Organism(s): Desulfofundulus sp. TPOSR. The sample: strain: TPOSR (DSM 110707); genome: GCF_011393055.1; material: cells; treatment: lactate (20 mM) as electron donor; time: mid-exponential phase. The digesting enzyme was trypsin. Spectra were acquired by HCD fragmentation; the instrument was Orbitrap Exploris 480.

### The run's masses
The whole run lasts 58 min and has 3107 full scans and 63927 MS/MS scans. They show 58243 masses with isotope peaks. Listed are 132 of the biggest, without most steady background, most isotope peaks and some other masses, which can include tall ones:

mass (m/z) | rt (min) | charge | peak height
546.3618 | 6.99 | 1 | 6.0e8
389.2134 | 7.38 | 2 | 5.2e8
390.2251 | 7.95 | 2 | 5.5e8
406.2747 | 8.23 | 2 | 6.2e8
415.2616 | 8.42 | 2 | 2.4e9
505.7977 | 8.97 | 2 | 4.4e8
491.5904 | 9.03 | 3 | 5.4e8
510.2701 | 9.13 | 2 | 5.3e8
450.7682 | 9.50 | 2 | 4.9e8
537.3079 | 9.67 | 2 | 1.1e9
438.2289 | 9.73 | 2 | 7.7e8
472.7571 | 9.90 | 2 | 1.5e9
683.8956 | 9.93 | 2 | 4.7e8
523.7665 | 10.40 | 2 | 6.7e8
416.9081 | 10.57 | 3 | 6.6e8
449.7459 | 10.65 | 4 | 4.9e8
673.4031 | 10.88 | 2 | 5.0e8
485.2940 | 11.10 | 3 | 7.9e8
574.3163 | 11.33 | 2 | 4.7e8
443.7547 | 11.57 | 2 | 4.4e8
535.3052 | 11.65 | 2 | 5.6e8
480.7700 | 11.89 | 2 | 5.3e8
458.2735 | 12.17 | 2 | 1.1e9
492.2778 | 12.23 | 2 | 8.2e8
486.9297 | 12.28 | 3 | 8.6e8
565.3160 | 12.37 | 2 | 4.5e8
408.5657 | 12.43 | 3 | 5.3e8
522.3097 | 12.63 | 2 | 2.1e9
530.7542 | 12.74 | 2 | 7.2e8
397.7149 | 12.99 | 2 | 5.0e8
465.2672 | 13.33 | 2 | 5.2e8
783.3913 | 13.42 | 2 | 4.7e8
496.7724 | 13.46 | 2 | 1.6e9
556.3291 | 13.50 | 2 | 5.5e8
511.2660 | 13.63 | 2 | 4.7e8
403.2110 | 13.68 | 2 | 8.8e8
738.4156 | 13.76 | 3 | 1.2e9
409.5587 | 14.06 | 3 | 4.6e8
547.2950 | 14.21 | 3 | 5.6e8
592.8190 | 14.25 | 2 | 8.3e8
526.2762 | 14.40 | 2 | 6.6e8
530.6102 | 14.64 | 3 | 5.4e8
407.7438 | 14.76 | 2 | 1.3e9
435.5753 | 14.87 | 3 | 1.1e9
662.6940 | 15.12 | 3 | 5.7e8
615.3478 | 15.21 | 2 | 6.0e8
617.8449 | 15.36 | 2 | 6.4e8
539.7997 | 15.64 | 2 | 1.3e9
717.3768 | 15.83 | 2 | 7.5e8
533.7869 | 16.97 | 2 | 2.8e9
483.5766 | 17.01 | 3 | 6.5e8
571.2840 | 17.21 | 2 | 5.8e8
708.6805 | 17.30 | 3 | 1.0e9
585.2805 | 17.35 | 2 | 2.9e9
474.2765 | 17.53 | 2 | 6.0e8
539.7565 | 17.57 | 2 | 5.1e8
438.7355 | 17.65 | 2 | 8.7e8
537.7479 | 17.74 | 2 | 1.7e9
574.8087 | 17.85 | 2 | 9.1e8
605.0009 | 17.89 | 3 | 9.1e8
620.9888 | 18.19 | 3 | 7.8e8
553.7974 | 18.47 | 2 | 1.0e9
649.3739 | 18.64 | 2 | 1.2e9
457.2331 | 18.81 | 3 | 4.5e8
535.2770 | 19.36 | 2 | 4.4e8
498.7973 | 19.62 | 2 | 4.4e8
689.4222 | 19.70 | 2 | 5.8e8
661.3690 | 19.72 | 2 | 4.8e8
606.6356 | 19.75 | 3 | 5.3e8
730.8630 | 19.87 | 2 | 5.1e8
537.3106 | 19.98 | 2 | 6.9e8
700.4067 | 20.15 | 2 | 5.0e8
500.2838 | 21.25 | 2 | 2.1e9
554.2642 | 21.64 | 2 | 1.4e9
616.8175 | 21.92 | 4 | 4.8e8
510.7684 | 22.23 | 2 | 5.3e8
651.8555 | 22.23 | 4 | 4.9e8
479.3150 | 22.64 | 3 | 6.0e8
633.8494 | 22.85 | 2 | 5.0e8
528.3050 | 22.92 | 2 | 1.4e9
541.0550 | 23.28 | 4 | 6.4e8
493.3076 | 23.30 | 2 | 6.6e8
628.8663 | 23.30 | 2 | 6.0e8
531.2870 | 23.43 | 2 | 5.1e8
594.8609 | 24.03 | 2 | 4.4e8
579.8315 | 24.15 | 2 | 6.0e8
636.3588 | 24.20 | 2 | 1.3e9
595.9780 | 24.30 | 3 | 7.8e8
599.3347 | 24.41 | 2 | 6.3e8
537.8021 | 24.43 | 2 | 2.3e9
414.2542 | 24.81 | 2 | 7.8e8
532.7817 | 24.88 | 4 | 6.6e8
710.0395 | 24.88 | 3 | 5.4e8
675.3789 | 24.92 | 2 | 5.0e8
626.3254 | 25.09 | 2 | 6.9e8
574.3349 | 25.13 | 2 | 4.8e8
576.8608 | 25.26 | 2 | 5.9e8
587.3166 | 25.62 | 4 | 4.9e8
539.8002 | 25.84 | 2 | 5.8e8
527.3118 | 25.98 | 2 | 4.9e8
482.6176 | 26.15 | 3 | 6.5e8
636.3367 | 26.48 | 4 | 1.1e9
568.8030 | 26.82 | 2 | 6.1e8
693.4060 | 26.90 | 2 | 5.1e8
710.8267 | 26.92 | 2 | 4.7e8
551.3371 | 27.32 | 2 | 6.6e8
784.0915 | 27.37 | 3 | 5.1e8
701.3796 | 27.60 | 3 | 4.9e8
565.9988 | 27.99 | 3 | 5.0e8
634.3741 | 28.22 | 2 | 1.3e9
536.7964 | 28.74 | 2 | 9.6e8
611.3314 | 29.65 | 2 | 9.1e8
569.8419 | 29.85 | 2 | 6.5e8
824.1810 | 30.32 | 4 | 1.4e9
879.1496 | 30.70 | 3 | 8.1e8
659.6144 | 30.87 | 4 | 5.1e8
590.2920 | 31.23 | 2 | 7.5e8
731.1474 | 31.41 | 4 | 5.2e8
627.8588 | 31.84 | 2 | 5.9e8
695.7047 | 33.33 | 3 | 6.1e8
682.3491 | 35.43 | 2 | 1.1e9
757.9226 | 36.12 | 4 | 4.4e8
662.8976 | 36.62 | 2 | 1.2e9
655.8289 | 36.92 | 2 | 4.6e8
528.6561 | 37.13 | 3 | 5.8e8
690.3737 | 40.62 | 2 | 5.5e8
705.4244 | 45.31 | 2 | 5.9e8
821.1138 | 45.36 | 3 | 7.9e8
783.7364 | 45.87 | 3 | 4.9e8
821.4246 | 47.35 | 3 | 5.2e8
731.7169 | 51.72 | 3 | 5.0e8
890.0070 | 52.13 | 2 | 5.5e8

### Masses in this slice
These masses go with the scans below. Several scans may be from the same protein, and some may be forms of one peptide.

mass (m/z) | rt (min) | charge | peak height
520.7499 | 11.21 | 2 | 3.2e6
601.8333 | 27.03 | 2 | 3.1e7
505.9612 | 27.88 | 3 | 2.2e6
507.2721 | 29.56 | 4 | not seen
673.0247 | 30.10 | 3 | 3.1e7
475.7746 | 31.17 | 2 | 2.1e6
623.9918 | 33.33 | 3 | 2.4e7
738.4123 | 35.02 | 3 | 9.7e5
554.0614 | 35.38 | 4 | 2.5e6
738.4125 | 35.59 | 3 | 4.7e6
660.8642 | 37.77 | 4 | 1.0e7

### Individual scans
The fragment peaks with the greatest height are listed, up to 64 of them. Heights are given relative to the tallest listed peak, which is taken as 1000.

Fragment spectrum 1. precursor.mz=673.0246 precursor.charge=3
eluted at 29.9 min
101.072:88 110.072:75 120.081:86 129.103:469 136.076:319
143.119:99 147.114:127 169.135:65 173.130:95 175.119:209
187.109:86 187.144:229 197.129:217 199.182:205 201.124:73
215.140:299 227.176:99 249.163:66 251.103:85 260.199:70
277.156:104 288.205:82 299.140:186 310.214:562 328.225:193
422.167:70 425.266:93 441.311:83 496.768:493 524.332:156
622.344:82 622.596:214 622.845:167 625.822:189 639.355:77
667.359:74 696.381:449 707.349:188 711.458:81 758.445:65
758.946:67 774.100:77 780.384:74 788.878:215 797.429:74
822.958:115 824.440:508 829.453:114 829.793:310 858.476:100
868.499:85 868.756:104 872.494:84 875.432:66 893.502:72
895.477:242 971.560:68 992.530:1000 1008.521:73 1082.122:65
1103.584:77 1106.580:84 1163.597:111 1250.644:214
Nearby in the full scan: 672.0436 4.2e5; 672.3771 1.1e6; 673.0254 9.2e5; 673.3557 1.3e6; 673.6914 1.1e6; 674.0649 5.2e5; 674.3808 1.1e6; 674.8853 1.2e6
Candidates:
1) LTLIYYSGNPAQGDVHLR: 0.99
Fragment ions:
ion	m/z
y1	175.119
y2	288.205
y3	425.266
y4	524.332
y5	639.355
y6	696.381
y7	824.440
y8	895.477
y9	992.530
y9++	496.768
y10	1106.580
y11	1163.597
y12	1250.644
y12++	625.822
y13++	707.349
y14++	788.878
b2	215.140
b3	328.225
b4	441.311
b2-H2O	197.129
b3-H2O	310.214
b9-NH3	1008.521
a2	187.144
precursor-NH3+++	667.359
int(LI-CO)	199.182
int(LI)	227.176
int(IY-CO)	249.163
int(YS)	251.103
int(IY)	277.156
int(YSGN)	422.167
imm Q	101.072
imm H	110.072
imm Y	136.076

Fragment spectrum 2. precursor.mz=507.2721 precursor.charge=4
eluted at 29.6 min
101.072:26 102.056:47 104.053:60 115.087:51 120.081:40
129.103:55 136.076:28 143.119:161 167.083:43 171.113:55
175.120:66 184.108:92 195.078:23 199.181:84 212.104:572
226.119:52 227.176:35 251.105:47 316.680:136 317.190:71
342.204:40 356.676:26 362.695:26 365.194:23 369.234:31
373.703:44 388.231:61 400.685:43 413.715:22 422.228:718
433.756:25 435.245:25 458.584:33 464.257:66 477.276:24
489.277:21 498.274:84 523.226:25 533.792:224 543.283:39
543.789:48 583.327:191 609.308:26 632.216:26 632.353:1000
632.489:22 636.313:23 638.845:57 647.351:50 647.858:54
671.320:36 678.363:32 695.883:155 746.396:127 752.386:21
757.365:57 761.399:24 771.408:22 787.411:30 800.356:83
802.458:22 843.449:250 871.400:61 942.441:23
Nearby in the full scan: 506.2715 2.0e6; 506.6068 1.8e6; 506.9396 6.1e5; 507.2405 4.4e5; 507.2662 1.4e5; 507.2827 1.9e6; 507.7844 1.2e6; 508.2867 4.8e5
Candidates:
1) LLDYMPQVAEEAVHVRR: 0.99
Fragment ions:
ion	m/z
y1	175.120
y6++	369.234
y7++	433.756
y8++	498.274
y9++	533.792
y10++	583.327
y11++	647.351
y12++	695.883
y12+++	464.257
y13++	761.399
b2	227.176
b3	342.204
b5	636.313
y11-NH3++	638.845
a2	199.181
int(LDYM)	523.226
imm Q	101.072
imm E	102.056
imm M	104.053
imm Y	136.076
y11++ M+1	647.858
Probably co-isolated: GLPNPFAAAR (2+, m/z 507.28): b2 171.113, y4 388.231, y6 632.353, y7 746.396, y8 843.449

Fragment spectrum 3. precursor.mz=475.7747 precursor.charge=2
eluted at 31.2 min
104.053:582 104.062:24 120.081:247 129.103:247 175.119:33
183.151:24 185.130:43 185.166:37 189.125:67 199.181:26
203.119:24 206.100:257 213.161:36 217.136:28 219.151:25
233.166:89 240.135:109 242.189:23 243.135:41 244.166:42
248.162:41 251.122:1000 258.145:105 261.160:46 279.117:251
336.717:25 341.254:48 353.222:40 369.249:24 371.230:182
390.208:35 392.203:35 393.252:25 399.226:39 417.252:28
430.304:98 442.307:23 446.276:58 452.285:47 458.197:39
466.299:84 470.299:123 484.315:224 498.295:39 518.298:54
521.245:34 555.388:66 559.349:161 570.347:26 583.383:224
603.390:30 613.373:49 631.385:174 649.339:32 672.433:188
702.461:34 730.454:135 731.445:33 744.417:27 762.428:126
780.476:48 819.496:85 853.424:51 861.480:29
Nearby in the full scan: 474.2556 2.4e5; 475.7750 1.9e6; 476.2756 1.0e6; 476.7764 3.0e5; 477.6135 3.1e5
Candidates:
1) MFIEKLVA: 0.99
Fragment ions:
ion	m/z
y2	189.125
y4	430.304
y5	559.349
y6	672.433
y6++	336.717
y7	819.496
b2	279.117
b3	392.203
b4	521.245
b5	649.339
b6	762.428
b7	861.480
b6-H2O	744.417
a2	251.122
int(LV-CO)	185.166
int(LV)	213.161
int(FI-CO)	233.166
int(EK-H2O)	240.135
int(KL)	242.189
int(IE)	243.135
int(EK)	258.145
int(FI)	261.160
int(KLV)	341.254
int(IEK-H2O)	353.222
int(IEK)	371.230
int(EKLV)	470.299
int(IEKL)	484.315
int(FIEK)	518.298
imm M	104.053
imm F	120.081

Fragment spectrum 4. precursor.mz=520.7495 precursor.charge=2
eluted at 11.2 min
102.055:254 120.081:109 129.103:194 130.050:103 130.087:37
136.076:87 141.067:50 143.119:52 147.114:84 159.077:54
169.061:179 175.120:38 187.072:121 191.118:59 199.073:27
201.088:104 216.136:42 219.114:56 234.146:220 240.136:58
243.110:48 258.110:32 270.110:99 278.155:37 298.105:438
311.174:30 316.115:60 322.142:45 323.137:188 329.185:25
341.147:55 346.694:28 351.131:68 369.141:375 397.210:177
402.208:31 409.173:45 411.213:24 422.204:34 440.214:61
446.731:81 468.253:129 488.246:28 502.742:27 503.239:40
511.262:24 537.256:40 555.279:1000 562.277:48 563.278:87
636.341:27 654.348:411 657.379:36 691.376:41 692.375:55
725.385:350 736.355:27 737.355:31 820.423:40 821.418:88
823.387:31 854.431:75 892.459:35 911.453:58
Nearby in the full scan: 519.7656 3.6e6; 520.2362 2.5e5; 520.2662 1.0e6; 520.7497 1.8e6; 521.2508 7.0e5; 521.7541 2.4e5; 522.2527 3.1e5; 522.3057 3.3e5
Candidates:
1) EGEAVSAYSK: 0.99
Fragment ions:
ion	m/z
y1	147.114
y2	234.146
y3	397.210
y5	555.279
y6	654.348
y7	725.385
y8	854.431
y9	911.453
b2	187.072
b3	316.115
y1-H2O	129.103
y1-NH3	130.087
y2-H2O	216.136
y6-H2O	636.341
b2-H2O	169.061
b3-H2O	298.105
b4-H2O	369.141
a1	102.055
a2	159.077
int(EA)	201.088
int(GEA)	258.110
int(SAY)	322.142
int(AVSA)	329.185
int(SAYS)	409.173
imm Y	136.076

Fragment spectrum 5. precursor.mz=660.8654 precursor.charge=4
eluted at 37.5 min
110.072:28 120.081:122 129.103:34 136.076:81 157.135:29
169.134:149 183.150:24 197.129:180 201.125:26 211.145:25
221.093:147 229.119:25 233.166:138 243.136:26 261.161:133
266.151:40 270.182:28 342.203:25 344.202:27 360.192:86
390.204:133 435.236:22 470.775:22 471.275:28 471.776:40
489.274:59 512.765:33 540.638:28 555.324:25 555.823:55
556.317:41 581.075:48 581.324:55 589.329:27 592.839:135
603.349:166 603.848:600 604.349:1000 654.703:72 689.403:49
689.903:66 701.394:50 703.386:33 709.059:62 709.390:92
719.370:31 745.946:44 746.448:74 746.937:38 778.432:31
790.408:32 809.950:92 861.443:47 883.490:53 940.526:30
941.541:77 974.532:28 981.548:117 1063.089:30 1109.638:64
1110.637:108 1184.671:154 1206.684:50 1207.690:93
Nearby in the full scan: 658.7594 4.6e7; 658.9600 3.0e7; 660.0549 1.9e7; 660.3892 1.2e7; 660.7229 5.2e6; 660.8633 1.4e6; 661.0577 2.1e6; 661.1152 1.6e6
Candidates:
1) YGVPVYPVFPSHIPLLAASEKEAR: 0.90
Fragment ions:
ion	m/z
y6	719.370
y6++	360.192
y7	790.408
y8	861.443
y9	974.532
y11	1184.671
y11++	592.839
y15++	809.950
y16++	883.490
y16+++	589.329
y18++	981.548
y18+++	654.703
y19++	1063.089
y19+++	709.059
y21++++	581.075
b2	221.093
y13-NH3++	709.390
int(PVF)	344.202
int(PSHI)	435.236
int(PVYPV)	556.317
int(PVYPVF)	703.386
imm H	110.072
imm F	120.081
imm Y	136.076
y21++++ M+1	581.324

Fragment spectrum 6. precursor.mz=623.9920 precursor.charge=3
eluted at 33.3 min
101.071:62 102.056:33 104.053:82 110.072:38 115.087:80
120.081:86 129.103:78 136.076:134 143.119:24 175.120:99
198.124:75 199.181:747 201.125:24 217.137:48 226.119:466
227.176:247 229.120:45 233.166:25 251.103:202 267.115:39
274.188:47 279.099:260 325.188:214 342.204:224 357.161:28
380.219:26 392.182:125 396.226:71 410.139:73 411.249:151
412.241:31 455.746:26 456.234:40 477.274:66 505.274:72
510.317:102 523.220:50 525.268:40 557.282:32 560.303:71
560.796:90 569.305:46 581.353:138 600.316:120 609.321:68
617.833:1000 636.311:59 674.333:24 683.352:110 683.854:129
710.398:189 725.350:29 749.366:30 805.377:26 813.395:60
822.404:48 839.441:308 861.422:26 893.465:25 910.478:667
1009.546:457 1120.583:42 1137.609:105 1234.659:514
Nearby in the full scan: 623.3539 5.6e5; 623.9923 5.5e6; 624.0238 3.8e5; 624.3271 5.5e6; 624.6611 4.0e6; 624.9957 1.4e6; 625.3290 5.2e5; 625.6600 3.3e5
Relative to scan 2, the neutral mass is about 156.11 Da lighter. Shared peaks include scan 2's b2, b3, b5 and y1. Shifted by that mass, divided by the ion's charge: that scan's y9++ to 455.746 (y8++ here), y11++ to 569.305 (y10++ here), y12++ to 617.833 (y11++ here), y13++ to 683.352 (y12++ here).
Candidates:
1) LLDYMPQVAEEAVHVR: 0.99
Fragment ions:
ion	m/z
y1	175.120
y2	274.188
y3	411.249
y4	510.317
y5	581.353
y6	710.398
y7	839.441
y8	910.478
y8++	455.746
y9	1009.546
y10	1137.609
y10++	569.305
y11	1234.659
y11++	617.833
y12++	683.352
y14++	822.404
b2	227.176
b3	342.204
b5	636.311
b7	861.422
y10-NH3	1120.583
y10-H2O++	560.303
y10-NH3++	560.796
y11-NH3++	609.321
y14-H2O++	813.395
a2	199.181
int(PQ-CO)	198.124
int(LD-CO)	201.125
int(PQ)	226.119
int(LD)	229.120
int(DY-CO)	251.103
int(DY)	279.099
int(PQV)	325.188
int(MPQ)	357.161
int(LDY)	392.182
int(PQVA)	396.226
int(DYM)	410.139
int(PQVAE)	525.268
imm Q	101.071
imm E	102.056
imm M	104.053
imm H	110.072
imm Y	136.076
y12++ M+1	683.854

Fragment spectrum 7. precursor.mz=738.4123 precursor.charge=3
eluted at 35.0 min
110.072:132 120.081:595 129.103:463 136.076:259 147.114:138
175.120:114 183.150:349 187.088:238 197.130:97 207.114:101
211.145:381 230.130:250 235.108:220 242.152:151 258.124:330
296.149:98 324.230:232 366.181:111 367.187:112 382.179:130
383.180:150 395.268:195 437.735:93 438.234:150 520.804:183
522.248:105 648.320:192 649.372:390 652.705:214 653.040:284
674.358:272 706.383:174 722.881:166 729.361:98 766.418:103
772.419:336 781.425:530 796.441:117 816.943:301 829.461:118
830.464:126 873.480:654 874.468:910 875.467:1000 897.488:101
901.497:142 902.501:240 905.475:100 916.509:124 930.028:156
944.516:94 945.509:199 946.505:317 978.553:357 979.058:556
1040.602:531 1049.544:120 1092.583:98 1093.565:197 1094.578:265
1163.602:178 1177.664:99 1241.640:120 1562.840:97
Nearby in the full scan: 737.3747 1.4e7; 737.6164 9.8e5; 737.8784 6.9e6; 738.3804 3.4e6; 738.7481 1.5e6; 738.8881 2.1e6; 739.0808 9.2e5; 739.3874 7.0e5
Candidates:
1) AWPLLAPTWHPPISEELKK: 0.90
Fragment ions:
ion	m/z
y1	147.114
y9	1040.602
y9++	520.804
y10	1177.664
y13++	781.425
y14++	816.943
y15++	873.480
y16++	930.028
y17++	978.553
y17+++	652.705
b2	258.124
y1-H2O	129.103
y7-NH3	829.461
y13-H2O++	772.419
a2	230.130
int(PLL)	324.230
int(PLLA)	395.268
int(PTWH)	522.248
imm H	110.072
y17+++ M+1	653.040
y7-NH3 M+1	830.464
y17++ M+1	979.058

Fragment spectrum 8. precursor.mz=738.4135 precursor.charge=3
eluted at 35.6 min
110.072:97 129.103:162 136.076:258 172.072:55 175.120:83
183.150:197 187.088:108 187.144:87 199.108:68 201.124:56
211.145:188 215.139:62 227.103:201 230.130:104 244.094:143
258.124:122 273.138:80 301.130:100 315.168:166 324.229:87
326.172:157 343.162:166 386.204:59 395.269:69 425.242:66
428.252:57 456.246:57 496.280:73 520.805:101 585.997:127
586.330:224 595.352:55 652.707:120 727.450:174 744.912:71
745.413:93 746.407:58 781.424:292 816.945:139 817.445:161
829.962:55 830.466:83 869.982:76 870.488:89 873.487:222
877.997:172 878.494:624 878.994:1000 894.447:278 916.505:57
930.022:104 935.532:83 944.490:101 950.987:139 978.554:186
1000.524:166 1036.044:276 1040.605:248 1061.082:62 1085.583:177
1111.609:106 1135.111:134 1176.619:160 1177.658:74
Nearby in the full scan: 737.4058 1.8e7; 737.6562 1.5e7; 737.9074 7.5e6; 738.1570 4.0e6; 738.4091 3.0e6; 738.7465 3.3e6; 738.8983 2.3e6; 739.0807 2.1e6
Same precursor as scan 7. Recurring here: scan 7's y9++, y10, y13++, y14++, y15++, y16++, y17++ and y17+++.
Candidates:
1) AWPLLAPTWHPPISEELKK: 0.90
Fragment ions:
ion	m/z
y9	1040.605
y9++	520.805
y10	1177.658
y13++	781.424
y14++	816.945
y15++	873.487
y16++	930.022
y17++	978.554
y17+++	652.707
b2	258.124
y1-H2O	129.103
a2	230.130
imm H	110.072
y14++ M+1	817.445

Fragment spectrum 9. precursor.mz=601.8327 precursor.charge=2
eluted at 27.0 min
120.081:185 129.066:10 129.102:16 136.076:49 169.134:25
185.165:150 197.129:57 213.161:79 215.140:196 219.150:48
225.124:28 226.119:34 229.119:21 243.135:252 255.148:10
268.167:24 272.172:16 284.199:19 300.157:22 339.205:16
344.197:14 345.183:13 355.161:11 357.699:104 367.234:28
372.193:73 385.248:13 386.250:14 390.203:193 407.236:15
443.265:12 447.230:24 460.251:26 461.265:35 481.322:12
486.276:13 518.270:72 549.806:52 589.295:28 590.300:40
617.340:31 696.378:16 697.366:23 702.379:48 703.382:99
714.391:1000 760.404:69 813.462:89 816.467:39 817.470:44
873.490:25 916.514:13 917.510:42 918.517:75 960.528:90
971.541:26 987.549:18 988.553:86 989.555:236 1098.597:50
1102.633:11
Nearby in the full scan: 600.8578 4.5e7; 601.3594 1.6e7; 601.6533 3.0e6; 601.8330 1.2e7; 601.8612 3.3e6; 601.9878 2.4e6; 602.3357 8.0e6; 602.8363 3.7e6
Candidates:
1) ELFVPVASAGGR: 0.99
Fragment ions:
ion	m/z
y5	447.230
y6	518.270
y7	617.340
y8	714.391
y8++	357.699
y9	813.462
y9++	407.236
y10	960.528
b2	243.135
b3	390.203
y8-H2O	696.378
y8-NH3	697.366
b2-H2O	225.124
b3-H2O	372.193
a2	215.140
int(AG)	129.066
int(VP-CO)	169.134
int(VP)	197.129
int(PVA)	268.167
int(FVP)	344.197
int(VPVA)	367.234
int(FVPV)	443.265
imm F	120.081
Probably co-isolated: VIATILESTPR (2+, m/z 600.36): b2 213.161, y2 272.172, b3 284.199, b4 385.248, y4 460.251, y5 589.295, y6 702.379, y8 916.514, y9 987.549

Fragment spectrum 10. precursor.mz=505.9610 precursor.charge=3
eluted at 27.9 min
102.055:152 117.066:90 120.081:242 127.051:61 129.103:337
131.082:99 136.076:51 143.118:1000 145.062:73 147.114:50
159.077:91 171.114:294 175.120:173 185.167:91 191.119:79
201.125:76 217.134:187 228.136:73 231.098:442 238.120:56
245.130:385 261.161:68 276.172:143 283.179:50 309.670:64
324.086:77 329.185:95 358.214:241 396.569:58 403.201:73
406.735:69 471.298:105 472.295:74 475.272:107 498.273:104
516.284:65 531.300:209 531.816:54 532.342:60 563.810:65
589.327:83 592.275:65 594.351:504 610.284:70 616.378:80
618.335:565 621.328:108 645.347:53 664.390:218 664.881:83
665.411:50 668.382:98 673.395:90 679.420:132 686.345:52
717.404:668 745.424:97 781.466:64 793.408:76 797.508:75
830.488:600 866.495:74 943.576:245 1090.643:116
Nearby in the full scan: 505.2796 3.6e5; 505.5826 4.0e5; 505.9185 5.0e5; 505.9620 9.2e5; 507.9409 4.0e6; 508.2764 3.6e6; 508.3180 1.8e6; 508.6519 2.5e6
Candidates:
1) GLGTPFIIVSGGNKR: 0.99
Fragment ions:
ion	m/z
y1	175.120
y5	531.300
y6	618.335
y6++	309.670
y7	717.404
y8	830.488
y9	943.576
y9++	472.295
y10	1090.643
y11++	594.351
y13++	673.395
b2	171.114
b3	228.136
b4	329.185
y13-H2O++	664.390
y13-NH3++	664.881
b7-H2O	668.382
b8-H2O	781.466
a2	143.118
int(SG-CO)	117.066
int(SG-H2O)	127.051
int(GT-CO)	131.082
int(SG)	145.062
int(GT)	159.077
int(PF-CO)	217.134
int(PF)	245.130
int(FI)	261.161
int(PFI)	358.214
int(GTPF)	403.201
int(PFII)	471.298
imm F	120.081

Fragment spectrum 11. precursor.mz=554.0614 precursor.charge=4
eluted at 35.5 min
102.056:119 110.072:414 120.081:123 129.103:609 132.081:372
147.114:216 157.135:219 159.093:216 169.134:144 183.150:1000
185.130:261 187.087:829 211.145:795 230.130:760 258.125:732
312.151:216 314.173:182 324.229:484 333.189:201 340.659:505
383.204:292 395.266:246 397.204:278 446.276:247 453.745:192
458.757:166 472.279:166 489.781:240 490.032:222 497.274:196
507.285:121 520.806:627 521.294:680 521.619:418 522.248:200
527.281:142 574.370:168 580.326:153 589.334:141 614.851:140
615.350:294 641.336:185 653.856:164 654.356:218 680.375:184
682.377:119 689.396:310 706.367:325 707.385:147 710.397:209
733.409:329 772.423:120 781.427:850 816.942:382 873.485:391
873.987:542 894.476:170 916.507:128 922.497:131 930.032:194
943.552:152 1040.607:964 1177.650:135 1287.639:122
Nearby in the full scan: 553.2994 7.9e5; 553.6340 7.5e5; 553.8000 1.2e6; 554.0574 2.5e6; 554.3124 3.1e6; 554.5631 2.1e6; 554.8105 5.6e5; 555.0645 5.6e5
Same neutral mass as scan 7, at another charge. Recurring here: scan 7's y1, y9, y9++, y10, y13++, y14++, y15++ and y16++.
Candidates:
1) AWPLLAPTWHPPISEELKK: 0.99
Fragment ions:
ion	m/z
y1	147.114
y6	733.409
y8	943.552
y8++	472.279
y9	1040.607
y9++	520.806
y10	1177.650
y10++	589.334
y11++	682.377
y13++	781.427
y13+++	521.294
y14++	816.942
y15++	873.485
y16++	930.032
y17++++	489.781
b2	258.125
y1-H2O	129.103
y10-H2O++	580.326
y13-H2O++	772.423
a2	230.130
int(PLL)	324.229
int(PLLA)	395.266
int(PTWH)	522.248
imm E	102.056
imm H	110.072
imm W	159.093
y17++++ M+1	490.032
y15++ M+1	873.987

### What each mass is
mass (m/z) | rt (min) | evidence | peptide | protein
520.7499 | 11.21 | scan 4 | EGEAVSAYSK | CRISPR-associated protein TM1802 (Cas_TM1802) (A0A1M6MEN3)
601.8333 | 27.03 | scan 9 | ELFVPVASAGGR | CRISPR-associated protein TM1802 (Cas_TM1802) (A0A1M6MEN3)
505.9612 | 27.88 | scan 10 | GLGTPFIIVSGGNKR | CRISPR-associated protein TM1802 (Cas_TM1802) (A0A1M6MEN3)
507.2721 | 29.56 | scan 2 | LLDYMPQVAEEAVHVRR | CRISPR-associated protein TM1802 (Cas_TM1802) (A0A1M6MEN3)
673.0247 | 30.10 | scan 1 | LTLIYYSGNPAQGDVHLR | CRISPR-associated protein TM1802 (Cas_TM1802) (A0A1M6MEN3)
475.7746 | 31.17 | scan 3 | MFIEKLVA | CRISPR-associated protein TM1802 (Cas_TM1802) (A0A1M6MEN3)
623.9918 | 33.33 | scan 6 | LLDYMPQVAEEAVHVR | CRISPR-associated protein TM1802 (Cas_TM1802) (A0A1M6MEN3)
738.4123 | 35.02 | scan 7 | AWPLLAPTWHPPISEELKK | CRISPR-associated protein TM1802 (Cas_TM1802) (A0A1M6MEN3)
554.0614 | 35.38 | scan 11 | AWPLLAPTWHPPISEELKK | CRISPR-associated protein TM1802 (Cas_TM1802) (A0A1M6MEN3)
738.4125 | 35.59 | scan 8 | AWPLLAPTWHPPISEELKK | CRISPR-associated protein TM1802 (Cas_TM1802) (A0A1M6MEN3)
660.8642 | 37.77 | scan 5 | YGVPVYPVFPSHIPLLAASEKEAR | CRISPR-associated protein TM1802 (Cas_TM1802) (A0A1M6MEN3)

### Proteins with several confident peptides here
- Scans 1, 2, 3, 4, 5, 6, 7, 8, 9, 10 and 11: 9 peptides of CRISPR-associated protein TM1802 (Cas_TM1802) (SAMN02745219_03415, A0A1M6MEN3, Desulfofundulus thermosubterraneus). These scans cover residues 1-8, 85-99, 105-128, 252-280, 322-333, 409-426 and 440-456 of its 694 residues.